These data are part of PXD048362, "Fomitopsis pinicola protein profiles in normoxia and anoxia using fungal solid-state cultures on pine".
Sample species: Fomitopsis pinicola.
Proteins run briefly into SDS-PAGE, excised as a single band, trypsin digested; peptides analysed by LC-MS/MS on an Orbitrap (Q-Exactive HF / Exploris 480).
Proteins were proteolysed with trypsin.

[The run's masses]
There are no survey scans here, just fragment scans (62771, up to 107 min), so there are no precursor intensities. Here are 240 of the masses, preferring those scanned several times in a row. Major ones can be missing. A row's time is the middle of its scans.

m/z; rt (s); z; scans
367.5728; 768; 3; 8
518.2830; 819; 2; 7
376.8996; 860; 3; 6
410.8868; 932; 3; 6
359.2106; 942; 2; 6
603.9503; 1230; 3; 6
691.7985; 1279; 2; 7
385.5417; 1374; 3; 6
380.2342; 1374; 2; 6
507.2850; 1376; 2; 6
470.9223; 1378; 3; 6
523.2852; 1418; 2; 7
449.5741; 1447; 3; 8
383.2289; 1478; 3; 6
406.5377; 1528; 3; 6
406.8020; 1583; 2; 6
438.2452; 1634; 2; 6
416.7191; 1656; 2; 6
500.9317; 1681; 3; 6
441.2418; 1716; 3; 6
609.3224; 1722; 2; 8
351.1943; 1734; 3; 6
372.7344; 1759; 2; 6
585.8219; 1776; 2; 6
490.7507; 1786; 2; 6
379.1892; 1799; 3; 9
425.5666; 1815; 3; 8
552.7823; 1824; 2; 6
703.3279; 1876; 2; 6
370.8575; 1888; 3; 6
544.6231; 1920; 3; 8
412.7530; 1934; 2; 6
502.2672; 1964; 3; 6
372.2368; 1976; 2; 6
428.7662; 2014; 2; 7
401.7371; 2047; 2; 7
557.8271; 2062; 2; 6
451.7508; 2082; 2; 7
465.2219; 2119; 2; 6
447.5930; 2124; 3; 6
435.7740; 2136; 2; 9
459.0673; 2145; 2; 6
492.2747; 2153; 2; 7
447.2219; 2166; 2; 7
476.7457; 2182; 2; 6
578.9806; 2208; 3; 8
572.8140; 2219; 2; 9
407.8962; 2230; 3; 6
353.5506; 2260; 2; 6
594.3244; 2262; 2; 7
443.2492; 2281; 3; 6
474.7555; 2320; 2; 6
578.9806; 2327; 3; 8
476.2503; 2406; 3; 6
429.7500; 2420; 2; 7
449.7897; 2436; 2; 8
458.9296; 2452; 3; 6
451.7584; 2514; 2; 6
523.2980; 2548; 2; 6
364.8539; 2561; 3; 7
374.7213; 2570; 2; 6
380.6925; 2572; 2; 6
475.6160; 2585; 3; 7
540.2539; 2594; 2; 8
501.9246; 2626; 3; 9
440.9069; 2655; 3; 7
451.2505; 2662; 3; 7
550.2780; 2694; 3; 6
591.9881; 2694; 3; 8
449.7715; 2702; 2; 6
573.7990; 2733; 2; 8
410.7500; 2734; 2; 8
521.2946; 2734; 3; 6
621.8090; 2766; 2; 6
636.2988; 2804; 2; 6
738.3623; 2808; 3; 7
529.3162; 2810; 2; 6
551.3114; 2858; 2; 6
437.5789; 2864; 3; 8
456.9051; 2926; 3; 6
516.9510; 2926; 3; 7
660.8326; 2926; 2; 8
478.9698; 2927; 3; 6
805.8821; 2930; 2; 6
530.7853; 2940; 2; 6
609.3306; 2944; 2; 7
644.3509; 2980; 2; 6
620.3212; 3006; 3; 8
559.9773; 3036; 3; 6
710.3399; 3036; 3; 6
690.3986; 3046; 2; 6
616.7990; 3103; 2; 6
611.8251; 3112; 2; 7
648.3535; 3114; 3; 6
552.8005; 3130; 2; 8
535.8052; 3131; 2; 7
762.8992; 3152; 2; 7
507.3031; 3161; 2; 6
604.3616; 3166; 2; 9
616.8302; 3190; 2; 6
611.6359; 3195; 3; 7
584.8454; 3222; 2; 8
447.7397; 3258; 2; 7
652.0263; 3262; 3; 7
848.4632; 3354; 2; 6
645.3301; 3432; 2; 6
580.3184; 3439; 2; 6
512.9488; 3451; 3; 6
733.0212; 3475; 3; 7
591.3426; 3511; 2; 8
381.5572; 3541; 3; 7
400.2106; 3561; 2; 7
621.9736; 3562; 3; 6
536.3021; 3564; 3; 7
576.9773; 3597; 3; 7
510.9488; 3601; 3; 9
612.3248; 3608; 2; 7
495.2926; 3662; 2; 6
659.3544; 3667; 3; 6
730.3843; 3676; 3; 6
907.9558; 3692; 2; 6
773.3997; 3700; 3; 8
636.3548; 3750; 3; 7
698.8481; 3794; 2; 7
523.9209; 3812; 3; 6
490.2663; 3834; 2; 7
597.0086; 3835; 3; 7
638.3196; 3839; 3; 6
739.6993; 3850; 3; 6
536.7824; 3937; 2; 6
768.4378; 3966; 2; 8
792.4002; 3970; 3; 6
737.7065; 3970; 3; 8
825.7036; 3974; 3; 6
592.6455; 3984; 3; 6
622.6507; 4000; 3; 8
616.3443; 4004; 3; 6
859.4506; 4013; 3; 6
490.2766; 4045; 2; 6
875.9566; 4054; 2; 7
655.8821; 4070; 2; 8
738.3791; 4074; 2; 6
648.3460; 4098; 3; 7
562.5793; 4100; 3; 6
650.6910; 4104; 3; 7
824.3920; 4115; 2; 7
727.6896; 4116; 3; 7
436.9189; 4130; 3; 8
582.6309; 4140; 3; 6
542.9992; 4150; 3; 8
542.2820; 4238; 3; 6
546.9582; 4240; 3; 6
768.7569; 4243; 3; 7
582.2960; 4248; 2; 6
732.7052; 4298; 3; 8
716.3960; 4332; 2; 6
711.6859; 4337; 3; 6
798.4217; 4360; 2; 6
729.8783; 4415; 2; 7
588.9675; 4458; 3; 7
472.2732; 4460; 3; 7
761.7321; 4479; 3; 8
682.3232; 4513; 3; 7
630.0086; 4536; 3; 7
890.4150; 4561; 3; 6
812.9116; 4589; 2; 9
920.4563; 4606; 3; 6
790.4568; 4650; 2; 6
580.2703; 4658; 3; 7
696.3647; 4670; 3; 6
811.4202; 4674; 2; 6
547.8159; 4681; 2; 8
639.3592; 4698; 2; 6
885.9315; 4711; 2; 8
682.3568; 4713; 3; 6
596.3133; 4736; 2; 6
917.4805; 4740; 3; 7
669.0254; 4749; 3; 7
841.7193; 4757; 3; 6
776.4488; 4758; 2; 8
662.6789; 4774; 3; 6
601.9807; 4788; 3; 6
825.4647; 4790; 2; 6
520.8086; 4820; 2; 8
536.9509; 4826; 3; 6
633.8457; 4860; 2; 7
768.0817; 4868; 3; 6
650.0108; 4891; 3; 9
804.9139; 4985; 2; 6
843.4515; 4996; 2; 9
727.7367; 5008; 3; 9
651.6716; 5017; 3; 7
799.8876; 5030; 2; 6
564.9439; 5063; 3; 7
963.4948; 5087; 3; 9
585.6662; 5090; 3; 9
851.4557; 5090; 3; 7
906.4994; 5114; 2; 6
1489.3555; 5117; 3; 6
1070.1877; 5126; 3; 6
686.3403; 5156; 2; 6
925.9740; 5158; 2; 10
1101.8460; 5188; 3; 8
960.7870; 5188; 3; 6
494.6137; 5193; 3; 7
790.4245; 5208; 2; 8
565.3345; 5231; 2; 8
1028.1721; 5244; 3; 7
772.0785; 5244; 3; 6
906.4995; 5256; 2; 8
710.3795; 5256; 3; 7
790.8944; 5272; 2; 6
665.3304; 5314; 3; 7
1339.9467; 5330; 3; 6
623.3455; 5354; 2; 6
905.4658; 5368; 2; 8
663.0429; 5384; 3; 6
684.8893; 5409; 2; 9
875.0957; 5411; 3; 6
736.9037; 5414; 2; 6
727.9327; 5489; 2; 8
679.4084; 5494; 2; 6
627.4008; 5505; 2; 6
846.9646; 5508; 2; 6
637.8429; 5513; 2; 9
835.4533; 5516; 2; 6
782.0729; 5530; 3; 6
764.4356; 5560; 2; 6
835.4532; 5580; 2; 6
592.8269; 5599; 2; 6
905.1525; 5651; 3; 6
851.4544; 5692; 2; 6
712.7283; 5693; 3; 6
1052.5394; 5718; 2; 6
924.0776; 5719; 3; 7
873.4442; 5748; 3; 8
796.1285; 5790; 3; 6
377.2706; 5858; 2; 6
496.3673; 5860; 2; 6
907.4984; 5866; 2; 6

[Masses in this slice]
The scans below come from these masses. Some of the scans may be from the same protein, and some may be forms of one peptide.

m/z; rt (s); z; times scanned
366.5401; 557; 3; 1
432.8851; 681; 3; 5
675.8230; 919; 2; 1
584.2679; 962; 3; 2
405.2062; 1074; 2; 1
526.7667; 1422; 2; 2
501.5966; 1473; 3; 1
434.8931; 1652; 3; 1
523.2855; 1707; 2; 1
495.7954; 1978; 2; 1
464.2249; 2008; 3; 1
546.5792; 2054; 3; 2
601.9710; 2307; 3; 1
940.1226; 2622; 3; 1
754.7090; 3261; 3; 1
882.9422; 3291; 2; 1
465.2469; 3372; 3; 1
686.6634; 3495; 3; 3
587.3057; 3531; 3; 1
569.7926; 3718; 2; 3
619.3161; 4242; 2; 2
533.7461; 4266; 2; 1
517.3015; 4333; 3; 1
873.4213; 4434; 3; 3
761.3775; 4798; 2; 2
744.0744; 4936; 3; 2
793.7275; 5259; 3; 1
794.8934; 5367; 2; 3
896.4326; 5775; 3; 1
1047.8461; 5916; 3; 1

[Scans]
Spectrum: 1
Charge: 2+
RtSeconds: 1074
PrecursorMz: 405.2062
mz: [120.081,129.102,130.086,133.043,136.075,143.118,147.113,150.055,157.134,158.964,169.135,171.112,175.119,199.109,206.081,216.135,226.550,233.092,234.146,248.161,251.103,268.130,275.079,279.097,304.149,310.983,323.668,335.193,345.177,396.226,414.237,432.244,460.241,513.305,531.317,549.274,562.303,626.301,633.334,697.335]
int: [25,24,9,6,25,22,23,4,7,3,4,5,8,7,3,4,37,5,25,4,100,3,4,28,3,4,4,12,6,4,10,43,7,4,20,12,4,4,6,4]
Fragment annotation:
- y1, 147.11
- y2, 234.15
- y3, 335.19
- y4, 432.24
- y5, 531.32
- b2, 279.10
- y1-H2O, 129.10
- y1-NH3, 130.09
- y2-H2O, 216.14
- y4-H2O, 414.24
- y5-H2O, 513.31
- a2, 251.10
- int(PT-CO), 171.11
- int(PT), 199.11
- immonium Y, 136.08
Peptide matches:
#1 DYVPTSK (98%)

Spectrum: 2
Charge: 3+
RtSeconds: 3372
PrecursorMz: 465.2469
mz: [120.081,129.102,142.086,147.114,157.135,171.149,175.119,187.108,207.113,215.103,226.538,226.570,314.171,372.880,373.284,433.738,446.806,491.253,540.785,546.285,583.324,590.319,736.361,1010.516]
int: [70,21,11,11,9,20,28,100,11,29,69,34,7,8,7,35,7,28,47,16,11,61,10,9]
Fragment annotation:
- y1, 175.12
- y6²⁺, 433.74
- y7²⁺, 491.25
- y8²⁺, 540.79
- y9²⁺, 590.32
- b2, 215.10
- b3, 314.17
- y5-NH3, 736.36
- a2, 187.11
Peptide matches:
#1 DVVVDIVC[Carbamidomethyl]YRR (99%)

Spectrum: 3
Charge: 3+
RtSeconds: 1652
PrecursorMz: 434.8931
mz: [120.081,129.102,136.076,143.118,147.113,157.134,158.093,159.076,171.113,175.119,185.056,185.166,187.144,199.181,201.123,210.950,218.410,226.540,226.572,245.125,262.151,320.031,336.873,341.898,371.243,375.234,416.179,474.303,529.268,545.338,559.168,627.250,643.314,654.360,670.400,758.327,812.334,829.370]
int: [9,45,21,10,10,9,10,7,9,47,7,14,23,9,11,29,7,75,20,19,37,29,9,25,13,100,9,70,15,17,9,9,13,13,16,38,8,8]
Fragment annotation:
- y1, 175.12
- y2, 262.15
- y3, 375.23
- y4, 474.30
- y5, 545.34
- b4, 416.18
- b5, 529.27
- b6, 643.31
- b7, 758.33
- b8, 829.37
- y1-NH3, 158.09
- y2-NH3, 245.13
- b8-NH3, 812.33
- int(GI-CO), 143.12
- int(GI), 171.11
- int(IS), 201.12
Peptide matches:
#1 DDKGINDAVISR (99%)

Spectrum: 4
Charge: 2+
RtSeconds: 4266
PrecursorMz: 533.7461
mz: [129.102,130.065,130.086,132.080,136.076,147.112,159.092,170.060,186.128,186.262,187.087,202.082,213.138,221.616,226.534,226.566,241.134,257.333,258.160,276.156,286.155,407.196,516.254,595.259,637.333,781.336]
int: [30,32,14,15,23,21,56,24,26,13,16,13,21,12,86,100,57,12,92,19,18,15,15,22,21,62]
Fragment annotation:
- y1, 147.11
- y2, 276.16
- y3, 407.20
- y5, 595.26
- y6, 781.34
- b2, 286.16
- y1-H2O, 129.10
- y1-NH3, 130.09
- a2, 258.16
- immonium W, 159.09
Peptide matches:
#1 WVWGMMEK (99%)

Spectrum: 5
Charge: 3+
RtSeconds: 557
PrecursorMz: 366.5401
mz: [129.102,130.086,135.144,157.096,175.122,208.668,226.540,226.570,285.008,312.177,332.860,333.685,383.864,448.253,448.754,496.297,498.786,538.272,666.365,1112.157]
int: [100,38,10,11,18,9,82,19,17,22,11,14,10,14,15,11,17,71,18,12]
Fragment annotation:
- y1, 175.12
- y2, 312.18
- y4, 538.27
- y5, 666.37
- y5²⁺, 333.69
- y7²⁺, 448.25
- y8²⁺, 498.79
- y7²⁺+i, 448.75
Peptide matches:
#1 TTTKKPEHR (99%)

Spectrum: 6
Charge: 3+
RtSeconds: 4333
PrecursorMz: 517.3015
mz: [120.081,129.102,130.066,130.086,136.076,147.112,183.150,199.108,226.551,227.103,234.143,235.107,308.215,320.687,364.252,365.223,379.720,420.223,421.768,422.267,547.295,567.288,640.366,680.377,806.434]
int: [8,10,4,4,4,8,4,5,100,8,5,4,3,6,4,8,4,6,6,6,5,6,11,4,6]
Fragment annotation:
- y1, 147.11
- y2, 234.14
- y3, 420.22
- y4, 567.29
- y5, 680.38
- b4, 547.30
- y1-H2O, 129.10
- y1-NH3, 130.09
- a2, 235.11
- immonium F, 120.08
Peptide matches:
#1 DFRKPLIIFWSK (99%)

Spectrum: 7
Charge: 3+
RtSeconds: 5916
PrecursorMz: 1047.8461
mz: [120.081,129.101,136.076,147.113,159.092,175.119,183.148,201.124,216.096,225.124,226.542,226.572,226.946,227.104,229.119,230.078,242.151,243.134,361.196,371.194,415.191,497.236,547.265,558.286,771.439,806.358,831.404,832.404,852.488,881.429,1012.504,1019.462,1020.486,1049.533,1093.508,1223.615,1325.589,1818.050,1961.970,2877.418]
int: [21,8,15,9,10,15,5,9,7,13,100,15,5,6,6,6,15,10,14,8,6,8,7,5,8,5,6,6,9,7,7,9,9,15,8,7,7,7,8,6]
Fragment annotation:
- y1, 175.12
- y2, 361.20
- y4, 547.27
- y8, 1019.46
- b4, 371.19
- b16²⁺, 832.40
- b19²⁺, 1012.50
- y14-NH3²⁺, 831.40
- immonium F, 120.08
- immonium W, 159.09
Peptide matches:
#1 AIDAPIFHVNGDNVEAVNFVC[Carbamidomethyl]QLAADWR (90%)

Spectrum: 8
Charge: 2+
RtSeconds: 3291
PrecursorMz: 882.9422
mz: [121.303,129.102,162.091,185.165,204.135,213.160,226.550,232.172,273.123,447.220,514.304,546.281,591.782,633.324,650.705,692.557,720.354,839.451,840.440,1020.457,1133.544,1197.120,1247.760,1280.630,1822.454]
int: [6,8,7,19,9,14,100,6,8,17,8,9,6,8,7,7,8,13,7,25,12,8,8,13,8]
Fragment annotation:
- y2, 204.14
- y5, 447.22
- y6, 546.28
- y7, 633.32
- y8, 720.35
- y11, 1020.46
- y12, 1133.54
- y13, 1280.63
- b2, 213.16
- y1-H2O, 129.10
- a2, 185.17
Peptide matches:
#1 LVANSFLGDQSSVGGEGK (99%)

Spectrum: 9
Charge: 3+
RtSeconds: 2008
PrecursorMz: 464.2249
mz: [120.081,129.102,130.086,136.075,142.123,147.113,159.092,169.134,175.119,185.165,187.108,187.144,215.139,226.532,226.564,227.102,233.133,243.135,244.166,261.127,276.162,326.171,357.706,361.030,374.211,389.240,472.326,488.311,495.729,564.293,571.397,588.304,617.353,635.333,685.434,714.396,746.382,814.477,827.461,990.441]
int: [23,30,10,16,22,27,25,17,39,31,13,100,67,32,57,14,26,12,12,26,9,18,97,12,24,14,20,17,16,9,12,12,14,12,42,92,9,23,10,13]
Fragment annotation:
- y1, 175.12
- y6, 746.38
- y8²⁺, 495.73
- b2, 215.14
- a2, 187.14
- immonium W, 159.09
Peptide matches:
#1 TLWDEAENKER (90%)
Apparently also in the isolation window: IENVVVVR (2+), giving b2 243.14, y4 472.33, y5 571.40, y6 685.43, y7 814.48

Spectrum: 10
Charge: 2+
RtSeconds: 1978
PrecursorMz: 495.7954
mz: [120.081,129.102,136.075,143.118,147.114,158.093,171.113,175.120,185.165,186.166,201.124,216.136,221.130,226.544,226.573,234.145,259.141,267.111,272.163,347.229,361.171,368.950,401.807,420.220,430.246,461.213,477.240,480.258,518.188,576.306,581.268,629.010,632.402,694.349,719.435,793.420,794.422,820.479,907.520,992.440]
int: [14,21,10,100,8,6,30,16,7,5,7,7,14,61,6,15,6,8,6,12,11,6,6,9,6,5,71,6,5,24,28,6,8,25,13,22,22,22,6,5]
Fragment annotation:
- y1, 147.11
- y2, 234.15
- y3, 347.23
- y6, 632.40
- y7, 719.44
- y8, 820.48
- b2, 171.11
- b3, 272.16
- y1-H2O, 129.10
- y2-H2O, 216.14
- a2, 143.12
- int(TSTA), 361.17
Peptide matches:
#1 GITSTAIISK (99%)
Apparently also in the isolation window: SQVHEIVLVGGSTR (3+), giving y1 175.12, y4 420.22, y5 477.24, b5 581.27, b7 793.42

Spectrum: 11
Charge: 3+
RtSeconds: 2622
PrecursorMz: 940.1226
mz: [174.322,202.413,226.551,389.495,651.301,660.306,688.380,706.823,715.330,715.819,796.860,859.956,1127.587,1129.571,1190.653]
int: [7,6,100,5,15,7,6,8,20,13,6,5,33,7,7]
Fragment annotation:
- y7, 688.38
- y11, 1127.59
- b11²⁺, 651.30
- b12²⁺, 715.33
- b13²⁺, 796.86
- b12-NH3²⁺, 706.82
Peptide matches:
#1 HAVIHDQENEQQYVPLNDLGSGQAR (60%)

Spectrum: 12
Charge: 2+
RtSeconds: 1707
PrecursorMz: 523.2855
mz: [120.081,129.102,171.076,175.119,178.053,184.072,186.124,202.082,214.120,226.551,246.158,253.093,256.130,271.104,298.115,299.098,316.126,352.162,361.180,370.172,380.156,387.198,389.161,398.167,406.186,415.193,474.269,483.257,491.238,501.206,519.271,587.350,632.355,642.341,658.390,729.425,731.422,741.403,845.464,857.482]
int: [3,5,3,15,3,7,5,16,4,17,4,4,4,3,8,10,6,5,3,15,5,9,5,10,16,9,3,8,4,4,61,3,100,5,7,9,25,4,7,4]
Fragment annotation:
- y1, 175.12
- y3, 361.18
- y4, 474.27
- y5, 587.35
- y6, 658.39
- y7, 729.43
- y8, 857.48
- b2-H2O, 171.08
- b4-H2O, 370.17
Peptide matches:
#1 STQAALLADR (90%)
Apparently also in the isolation window: GGSNVILC[Carbamidomethyl]AR (2+), giving b3 202.08, y2 246.16, b4 316.13, y3 406.19, b5 415.19, y4 519.27, y5 632.36, y6 731.42, y7 845.46

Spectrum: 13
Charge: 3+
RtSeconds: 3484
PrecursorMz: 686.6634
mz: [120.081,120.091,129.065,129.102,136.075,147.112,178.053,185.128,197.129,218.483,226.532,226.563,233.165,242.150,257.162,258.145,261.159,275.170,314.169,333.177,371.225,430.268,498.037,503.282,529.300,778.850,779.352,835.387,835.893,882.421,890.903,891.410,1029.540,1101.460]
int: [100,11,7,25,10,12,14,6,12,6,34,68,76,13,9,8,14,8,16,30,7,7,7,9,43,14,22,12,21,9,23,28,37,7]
Fragment annotation:
- y1, 147.11
- y3, 333.18
- y5, 529.30
- y9, 1029.54
- y13²⁺, 778.85
- y14²⁺, 835.39
- b2, 261.16
- y1-H2O, 129.10
- y2-H2O, 258.15
- y15-NH3²⁺, 890.90
- a2, 233.17
- int(PV), 197.13
- int(LQ), 242.15
- immonium F, 120.08
- y13²⁺+i, 779.35
- y14²⁺+i, 835.89
- y15-NH3²⁺+i, 891.41
Peptide matches:
#1 FLQLC[Carbamidomethyl]DDHPQQFPVGEK (90%)

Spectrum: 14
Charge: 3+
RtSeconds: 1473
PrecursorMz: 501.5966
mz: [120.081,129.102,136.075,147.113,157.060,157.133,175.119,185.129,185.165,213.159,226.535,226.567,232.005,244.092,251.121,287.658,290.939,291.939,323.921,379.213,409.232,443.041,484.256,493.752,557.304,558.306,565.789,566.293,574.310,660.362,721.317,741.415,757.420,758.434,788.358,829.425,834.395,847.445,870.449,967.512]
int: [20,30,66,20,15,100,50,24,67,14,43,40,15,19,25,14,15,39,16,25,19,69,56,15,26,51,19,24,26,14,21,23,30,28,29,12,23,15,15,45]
Fragment annotation:
- y1, 175.12
- y3, 409.23
- y6, 741.42
- y7, 870.45
- y8, 967.51
- y8²⁺, 484.26
- y9²⁺, 565.79
- b2, 185.13
- a2, 157.13
- immonium F, 120.08
- immonium Y, 136.08
- y9²⁺+i, 566.29
Peptide matches:
#1 AISTYPEGFKPHR (99%)

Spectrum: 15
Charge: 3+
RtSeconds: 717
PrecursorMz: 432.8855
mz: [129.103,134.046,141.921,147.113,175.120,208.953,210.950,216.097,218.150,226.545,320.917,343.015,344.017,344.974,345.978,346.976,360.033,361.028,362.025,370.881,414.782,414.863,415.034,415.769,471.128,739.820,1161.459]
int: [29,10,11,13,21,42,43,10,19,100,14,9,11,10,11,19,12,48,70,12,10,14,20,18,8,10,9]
Fragment annotation: no assignments
Peptide matches: not identified

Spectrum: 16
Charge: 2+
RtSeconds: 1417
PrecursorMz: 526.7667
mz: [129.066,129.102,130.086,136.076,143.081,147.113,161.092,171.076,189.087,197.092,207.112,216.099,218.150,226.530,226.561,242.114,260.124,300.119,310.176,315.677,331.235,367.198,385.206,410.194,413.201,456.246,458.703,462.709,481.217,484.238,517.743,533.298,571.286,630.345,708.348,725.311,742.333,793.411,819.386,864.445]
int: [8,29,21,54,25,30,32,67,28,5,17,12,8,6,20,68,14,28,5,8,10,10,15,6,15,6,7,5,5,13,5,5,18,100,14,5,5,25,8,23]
Fragment annotation:
- y1, 147.11
- y2, 218.15
- y3, 331.24
- y5, 533.30
- y6, 630.35
- y6²⁺, 315.68
- y7, 793.41
- y8, 864.45
- b2, 189.09
- b3, 260.12
- y1-H2O, 129.10
- y1-NH3, 130.09
- b2-H2O, 171.08
- b3-H2O, 242.11
- a2, 161.09
- int(PSD), 300.12
- int(PSDI), 413.20
- int(PSDIA), 484.24
- immonium Y, 136.08
Peptide matches:
#1 STAYPSDIAK (99%)

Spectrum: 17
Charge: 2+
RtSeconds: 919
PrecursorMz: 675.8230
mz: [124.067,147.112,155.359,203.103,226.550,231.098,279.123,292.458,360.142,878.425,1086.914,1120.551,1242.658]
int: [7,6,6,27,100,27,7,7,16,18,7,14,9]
Fragment annotation:
- y1, 147.11
- y8, 878.43
- y10, 1120.55
- b2, 231.10
- b3, 360.14
- a2, 203.10
Peptide matches:
#1 TEELDQQSATTK (90%)

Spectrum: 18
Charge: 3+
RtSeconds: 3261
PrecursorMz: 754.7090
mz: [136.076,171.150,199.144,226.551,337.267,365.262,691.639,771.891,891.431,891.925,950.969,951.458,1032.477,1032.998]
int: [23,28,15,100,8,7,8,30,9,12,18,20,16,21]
Fragment annotation:
- y14²⁺, 771.89
- y17²⁺, 950.97
- y18²⁺, 1032.48
- b2, 199.14
- y16-H2O²⁺, 891.43
- y16-NH3²⁺, 891.93
- a2, 171.15
- immonium Y, 136.08
Peptide matches:
#1 VVYTQEPEVWTAADDGAVRR (60%)

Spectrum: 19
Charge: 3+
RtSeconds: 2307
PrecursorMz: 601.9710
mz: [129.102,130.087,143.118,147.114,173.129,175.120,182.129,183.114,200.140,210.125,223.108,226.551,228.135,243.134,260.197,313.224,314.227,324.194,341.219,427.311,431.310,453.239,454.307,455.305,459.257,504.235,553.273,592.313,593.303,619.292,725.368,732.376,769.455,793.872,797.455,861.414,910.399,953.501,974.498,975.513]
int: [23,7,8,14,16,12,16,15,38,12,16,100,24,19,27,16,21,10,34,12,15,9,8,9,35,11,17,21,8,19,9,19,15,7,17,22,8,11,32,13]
Fragment annotation:
- y1, 175.12
- y5, 553.27
- y9, 910.40
- y10²⁺, 504.24
- b7, 797.46
- y15-NH3²⁺, 793.87
- b2-H2O, 183.11
- a2, 173.13
- a7, 769.46
Peptide matches:
#1 TVERPTLPGDNAGSSFR (90%)
Apparently also in the isolation window: QVLELC[Carbamidomethyl]PTNK (2+), giving y1 147.11, b2 228.14, b3 341.22, y4 459.26, y5 619.29, y6 732.38, y7 861.41, y8 974.50

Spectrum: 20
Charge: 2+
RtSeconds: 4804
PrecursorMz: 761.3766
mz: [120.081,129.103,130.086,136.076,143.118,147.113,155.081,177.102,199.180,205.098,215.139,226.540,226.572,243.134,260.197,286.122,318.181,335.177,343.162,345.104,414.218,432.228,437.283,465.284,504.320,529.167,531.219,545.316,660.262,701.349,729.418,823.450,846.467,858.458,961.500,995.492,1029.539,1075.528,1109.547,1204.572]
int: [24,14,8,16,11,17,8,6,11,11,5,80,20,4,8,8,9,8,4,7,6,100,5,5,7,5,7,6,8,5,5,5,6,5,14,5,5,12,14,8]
Fragment annotation:
- y1, 147.11
- y3, 335.18
- y4, 432.23
- y5, 545.32
- y10, 1075.53
- y11, 1204.57
- b2, 205.10
- b3, 318.18
- y1-H2O, 129.10
- y1-NH3, 130.09
- y4-H2O, 414.22
- a2, 177.10
- int(PG), 155.08
- int(LE-CO), 215.14
- int(LE), 243.13
- int(PGM), 286.12
- immonium F, 120.08
Peptide matches:
#1 FGLEGC[Carbamidomethyl]EALIPGMK (99%)

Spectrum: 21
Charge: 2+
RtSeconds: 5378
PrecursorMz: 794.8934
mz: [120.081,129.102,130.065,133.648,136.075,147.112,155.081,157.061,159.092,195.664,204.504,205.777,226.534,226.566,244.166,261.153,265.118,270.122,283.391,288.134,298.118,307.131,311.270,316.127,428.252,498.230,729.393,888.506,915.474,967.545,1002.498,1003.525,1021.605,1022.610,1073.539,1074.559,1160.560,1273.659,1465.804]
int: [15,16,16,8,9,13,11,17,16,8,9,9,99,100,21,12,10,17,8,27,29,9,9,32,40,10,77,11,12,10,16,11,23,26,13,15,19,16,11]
Fragment annotation:
- y1, 147.11
- y2, 244.17
- y4, 428.25
- y7, 729.39
- y8, 915.47
- y9, 1002.50
- y10, 1073.54
- y11, 1160.56
- y12, 1273.66
- b2, 316.13
- y1-H2O, 129.10
- b2-H2O, 298.12
- b4-H2O, 498.23
- a2, 288.13
- int(PG), 155.08
- immonium F, 120.08
- immonium W, 159.09
Peptide matches:
#1 EWLSASWPGFPSPK (99%)

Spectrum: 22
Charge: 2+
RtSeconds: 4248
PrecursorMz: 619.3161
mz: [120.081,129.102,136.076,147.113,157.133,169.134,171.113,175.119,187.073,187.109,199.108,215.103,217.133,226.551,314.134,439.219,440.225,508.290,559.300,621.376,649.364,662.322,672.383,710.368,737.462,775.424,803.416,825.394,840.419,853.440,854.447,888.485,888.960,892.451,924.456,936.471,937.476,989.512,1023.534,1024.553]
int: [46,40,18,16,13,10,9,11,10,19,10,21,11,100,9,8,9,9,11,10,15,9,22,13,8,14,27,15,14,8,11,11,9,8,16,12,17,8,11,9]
Fragment annotation:
- y1, 175.12
- y5, 710.37
- y6, 825.39
- y7, 924.46
- y8, 1023.53
- b2, 215.10
- a2, 187.11
- immonium Y, 136.08
Peptide matches:
#1 DVVVDIVC[Carbamidomethyl]YR (99%)
Apparently also in the isolation window: ARPAYLMLPTDLAYEK (3+), giving y1 147.11, y3 439.22, b5 559.30, b6 672.38, y8 936.47

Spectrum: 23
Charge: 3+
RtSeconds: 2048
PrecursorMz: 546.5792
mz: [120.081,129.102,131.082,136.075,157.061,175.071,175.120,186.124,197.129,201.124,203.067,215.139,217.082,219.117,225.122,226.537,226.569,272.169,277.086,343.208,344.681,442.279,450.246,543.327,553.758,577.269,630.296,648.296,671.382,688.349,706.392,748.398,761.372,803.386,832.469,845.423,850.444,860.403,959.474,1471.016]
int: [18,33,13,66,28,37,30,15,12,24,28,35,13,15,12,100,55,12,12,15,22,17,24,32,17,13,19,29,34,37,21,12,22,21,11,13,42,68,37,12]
Fragment annotation:
- y1, 175.12
- y3, 450.25
- y5, 688.35
- y5²⁺, 344.68
- y6, 803.39
- y7, 860.40
- y8, 959.47
- y9²⁺, 553.76
- b2, 203.07
- a2, 175.07
- immonium F, 120.08
Peptide matches:
#1 SDLSEM[Oxidation]VGDTHFQR (99%)

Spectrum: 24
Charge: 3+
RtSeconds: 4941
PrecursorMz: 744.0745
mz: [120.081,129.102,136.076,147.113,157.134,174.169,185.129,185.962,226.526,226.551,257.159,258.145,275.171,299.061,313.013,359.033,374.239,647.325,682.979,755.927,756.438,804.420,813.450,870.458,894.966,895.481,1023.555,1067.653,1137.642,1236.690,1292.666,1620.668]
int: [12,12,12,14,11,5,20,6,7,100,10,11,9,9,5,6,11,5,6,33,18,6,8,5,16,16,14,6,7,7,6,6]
Fragment annotation:
- y1, 147.11
- y2, 275.17
- y3, 374.24
- y14²⁺, 755.93
- y15²⁺, 813.45
- y16²⁺, 894.97
- y19²⁺, 1023.56
- b2, 185.13
- y1-H2O, 129.10
- y2-H2O, 257.16
- y2-NH3, 258.15
- a2, 157.13
- immonium Y, 136.08
Peptide matches:
#1 LATGVYDPARTDEIVAALVQK (90%)

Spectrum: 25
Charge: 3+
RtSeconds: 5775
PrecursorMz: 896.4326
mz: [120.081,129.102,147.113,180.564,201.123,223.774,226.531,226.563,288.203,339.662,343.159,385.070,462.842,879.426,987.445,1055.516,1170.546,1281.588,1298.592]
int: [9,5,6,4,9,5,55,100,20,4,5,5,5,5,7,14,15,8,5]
Fragment annotation:
- y2, 288.20
- y9, 1055.52
- y10, 1170.55
- y11, 1298.59
- b9, 987.45
- y7-H2O, 879.43
- y11-NH3, 1281.59
- a2, 201.12
- immonium F, 120.08
Peptide matches:
#1 EVDTEDKVAFAALQDGTFEAFDLR (60%)

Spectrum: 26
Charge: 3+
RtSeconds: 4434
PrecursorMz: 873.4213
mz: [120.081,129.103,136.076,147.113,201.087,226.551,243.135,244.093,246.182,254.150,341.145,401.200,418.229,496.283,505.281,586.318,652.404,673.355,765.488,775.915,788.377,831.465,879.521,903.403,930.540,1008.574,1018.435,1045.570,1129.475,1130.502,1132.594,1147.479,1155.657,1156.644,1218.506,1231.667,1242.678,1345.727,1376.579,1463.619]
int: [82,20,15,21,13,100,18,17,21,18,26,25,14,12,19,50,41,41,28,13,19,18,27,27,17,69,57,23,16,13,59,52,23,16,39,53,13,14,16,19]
Fragment annotation:
- y1, 147.11
- y2, 246.18
- y4, 418.23
- y6, 586.32
- y7, 673.36
- y8, 788.38
- y9, 903.40
- y10, 1018.44
- y11, 1147.48
- y12, 1218.51
- y14, 1376.58
- y15, 1463.62
- b6, 652.40
- b7, 765.49
- b8, 879.52
- b9, 1008.57
- b10, 1155.66
- b11, 1242.68
- y1-H2O, 129.10
- y4-NH3, 401.20
- y11-H2O, 1129.48
- b9-NH3²⁺, 496.28
- int(EA), 201.09
- int(IE), 243.14
- int(NE), 244.09
- int(PAGD), 341.15
- immonium F, 120.08
Peptide matches:
#1 KPIEAILNEFSGTAEDDDSPAGDVK (99%)
Apparently also in the isolation window: GTIEIVSDVQVVTAGTR (2+), giving y8 831.47, y9 930.54, y10 1045.57, y11 1132.59, y12 1231.67

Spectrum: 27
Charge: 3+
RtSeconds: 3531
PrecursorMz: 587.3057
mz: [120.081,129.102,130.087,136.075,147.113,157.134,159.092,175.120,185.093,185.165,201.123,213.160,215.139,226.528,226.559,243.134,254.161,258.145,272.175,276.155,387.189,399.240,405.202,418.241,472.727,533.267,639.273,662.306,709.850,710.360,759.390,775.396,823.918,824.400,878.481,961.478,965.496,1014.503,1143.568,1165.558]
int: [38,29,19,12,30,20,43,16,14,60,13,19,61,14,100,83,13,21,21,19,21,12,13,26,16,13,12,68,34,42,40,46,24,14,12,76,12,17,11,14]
Fragment annotation:
- y1, 147.11
- y2, 276.16
- y3, 405.20
- y9, 1165.56
- y11²⁺, 709.85
- y12²⁺, 759.39
- y13²⁺, 823.92
- b2, 243.13
- b7, 878.48
- y1-H2O, 129.10
- y1-NH3, 130.09
- y2-H2O, 258.15
- y3-H2O, 387.19
- a2, 215.14
- immonium Y, 136.08
- immonium W, 159.09
Peptide matches:
#1 IEVPRPWNYTVEEK (99%)

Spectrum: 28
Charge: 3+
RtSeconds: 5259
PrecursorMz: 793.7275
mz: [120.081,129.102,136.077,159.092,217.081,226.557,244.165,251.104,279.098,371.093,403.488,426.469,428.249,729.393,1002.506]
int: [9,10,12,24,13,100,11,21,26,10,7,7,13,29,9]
Relative to scan 21, the neutral mass is about 790.39 Da heavier. The peaks in common include scan 21's y2, y4, y7 and y9.
Fragment annotation:
- y2, 244.17
- y4, 428.25
- y7, 729.39
- y9, 1002.51
- b2, 279.10
- y1-H2O, 129.10
- a2, 251.10
- immonium F, 120.08
- immonium Y, 136.08
- immonium W, 159.09
Peptide matches:
#1 DYVPTSKEWLSASWPGFPSPK (90%)

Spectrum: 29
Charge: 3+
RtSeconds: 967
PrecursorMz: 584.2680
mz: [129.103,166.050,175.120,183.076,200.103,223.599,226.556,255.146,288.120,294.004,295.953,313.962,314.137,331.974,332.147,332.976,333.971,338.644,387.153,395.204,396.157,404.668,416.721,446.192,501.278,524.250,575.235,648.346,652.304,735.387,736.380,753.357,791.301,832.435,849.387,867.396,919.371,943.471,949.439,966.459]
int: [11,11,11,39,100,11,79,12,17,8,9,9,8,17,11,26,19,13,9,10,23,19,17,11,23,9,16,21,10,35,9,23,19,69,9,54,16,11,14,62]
Fragment annotation:
- y1, 175.12
- y4, 501.28
- y5, 648.35
- y6, 735.39
- y7, 832.44
- y7²⁺, 416.72
- b3, 332.15
- b4, 446.19
- b4²⁺, 223.60
- b5, 575.24
- b5²⁺, 288.12
- b6²⁺, 338.64
- b7, 791.30
- b7²⁺, 396.16
- b8, 919.37
- y2-NH3, 255.15
- y8-NH3, 943.47
- b3-H2O, 314.14
- b7-H2O²⁺, 387.15
Peptide matches:
#1 HGHNETDQPSFTQPR (99%)
Apparently also in the isolation window: AQVNTQEYGR (2+), giving b2 200.10, y3 395.20, y4 524.25, y5 652.30, y6 753.36, y7 867.40

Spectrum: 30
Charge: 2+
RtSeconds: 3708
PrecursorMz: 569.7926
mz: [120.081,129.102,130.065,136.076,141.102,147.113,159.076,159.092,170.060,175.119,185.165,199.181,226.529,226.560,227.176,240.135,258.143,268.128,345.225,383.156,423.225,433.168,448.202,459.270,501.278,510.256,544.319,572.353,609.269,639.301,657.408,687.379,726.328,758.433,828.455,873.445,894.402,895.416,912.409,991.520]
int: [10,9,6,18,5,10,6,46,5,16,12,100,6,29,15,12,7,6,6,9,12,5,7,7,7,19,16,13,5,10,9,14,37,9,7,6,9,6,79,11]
Fragment annotation:
- y1, 147.11
- y3, 423.23
- y4, 510.26
- y5, 639.30
- y6, 726.33
- y7, 912.41
- b2, 227.18
- y1-H2O, 129.10
- y2-H2O, 258.14
- y7-H2O, 894.40
- y7-NH3²⁺, 448.20
- a2, 199.18
- immonium F, 120.08
- immonium W, 159.09
Peptide matches:
#1 LIWSESFEK (99%)

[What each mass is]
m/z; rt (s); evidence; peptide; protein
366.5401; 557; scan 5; TTTKKPEHR; rRNA adenine N(6)-methyltransferase (S8DVS5)
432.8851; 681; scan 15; no label; -
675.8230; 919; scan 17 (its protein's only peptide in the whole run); TEELDQQSATTK; F-box domain-containing protein (S8E7W8) (rests on one peptide)
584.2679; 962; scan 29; HGHNETDQPSFTQPR; 2-oxoglutarate dehydrogenase, mitochondrial (S8FDL0)
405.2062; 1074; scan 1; DYVPTSK; 2-oxoglutarate dehydrogenase, mitochondrial (S8FDL0)
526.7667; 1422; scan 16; STAYPSDIAK; 2-oxoglutarate dehydrogenase, mitochondrial (S8FDL0)
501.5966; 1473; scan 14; AISTYPEGFKPHR; 2-oxoglutarate dehydrogenase, mitochondrial (S8FDL0)
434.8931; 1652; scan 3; DDKGINDAVISR; 2-oxoglutarate dehydrogenase, mitochondrial (S8FDL0)
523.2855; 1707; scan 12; STQAALLADR; Thymidylate kinase (S8EDI9)
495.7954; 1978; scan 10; GITSTAIISK; Uncharacterized protein (S8F7C0)
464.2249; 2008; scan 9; TLWDEAENKER; Thymidylate kinase (S8EDI9)
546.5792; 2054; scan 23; SDLSEM[Oxidation]VGDTHFQR; 2-oxoglutarate dehydrogenase, mitochondrial (S8FDL0)
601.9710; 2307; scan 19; TVERPTLPGDNAGSSFR; Uncharacterized protein (S8FX31)
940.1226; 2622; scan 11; HAVIHDQENEQQYVPLNDLGSGQAR (uncertain); 2-oxoglutarate dehydrogenase, mitochondrial (S8FDL0), if the peptide is right
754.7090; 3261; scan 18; VVYTQEPEVWTAADDGAVRR (uncertain); Uncharacterized protein (S8F7C0), if the peptide is right
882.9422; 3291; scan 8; LVANSFLGDQSSVGGEGK; rRNA adenine N(6)-methyltransferase (S8DVS5)
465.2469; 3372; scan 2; DVVVDIVC[Carbamidomethyl]YRR; 2-oxoglutarate dehydrogenase, mitochondrial (S8FDL0)
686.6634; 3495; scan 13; FLQLC[Carbamidomethyl]DDHPQQFPVGEK; 2-oxoglutarate dehydrogenase, mitochondrial (S8FDL0)
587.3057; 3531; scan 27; IEVPRPWNYTVEEK; 2-oxoglutarate dehydrogenase, mitochondrial (S8FDL0)
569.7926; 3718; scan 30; LIWSESFEK; 2-oxoglutarate dehydrogenase, mitochondrial (S8FDL0)
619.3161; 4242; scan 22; DVVVDIVC[Carbamidomethyl]YR; 2-oxoglutarate dehydrogenase, mitochondrial (S8FDL0)
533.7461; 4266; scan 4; WVWGMMEK; 2-oxoglutarate dehydrogenase, mitochondrial (S8FDL0)
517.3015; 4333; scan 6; DFRKPLIIFWSK; 2-oxoglutarate dehydrogenase, mitochondrial (S8FDL0)
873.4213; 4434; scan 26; KPIEAILNEFSGTAEDDDSPAGDVK; 2-oxoglutarate dehydrogenase, mitochondrial (S8FDL0)
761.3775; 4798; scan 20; FGLEGC[Carbamidomethyl]EALIPGMK; 2-oxoglutarate dehydrogenase, mitochondrial (S8FDL0)
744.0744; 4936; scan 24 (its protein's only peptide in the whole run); LATGVYDPARTDEIVAALVQK; Urease (A0A165T9H9) (rests on one peptide)
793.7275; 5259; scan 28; DYVPTSKEWLSASWPGFPSPK; 2-oxoglutarate dehydrogenase, mitochondrial (S8FDL0)
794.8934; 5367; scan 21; EWLSASWPGFPSPK; 2-oxoglutarate dehydrogenase, mitochondrial (S8FDL0)
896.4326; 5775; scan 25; EVDTEDKVAFAALQDGTFEAFDLR (uncertain); Uncharacterized protein (S8F7C0), if the peptide is right
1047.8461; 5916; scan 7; AIDAPIFHVNGDNVEAVNFVC[Carbamidomethyl]QLAADWR; 2-oxoglutarate dehydrogenase, mitochondrial (S8FDL0)

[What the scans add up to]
- Scans 1, 2, 3, 4, 6, 7, 13, 14, 16, 20, 21, 22, 23, 26, 27, 28, 29 and 30: 18 peptides of 2-oxoglutarate dehydrogenase, mitochondrial (FOMPIDRAFT_130544, S8FDL0, Fomitopsis schrenkii). These scans cover residues 224-237, 244-252, 264-277, 310-334, 443-480, 486-511, 547-554, 561-581, 606-618, 783-799, 831-842, 852-865 and 900-911 of its 1003 residues. Scan 11 may belong here too.
- Scans 5 and 8: 2 peptides of rRNA adenine N(6)-methyltransferase (FOMPIDRAFT_1025135, S8DVS5, Fomitopsis schrenkii). These scans cover residues 64-81 and 263-271 of its 391 residues.
- Scans 9 and 12: 2 peptides of Thymidylate kinase (FOMPIDRAFT_1117084, S8EDI9, Fomitopsis schrenkii). These scans cover residues 22-31 and 217-227 of its 233 residues.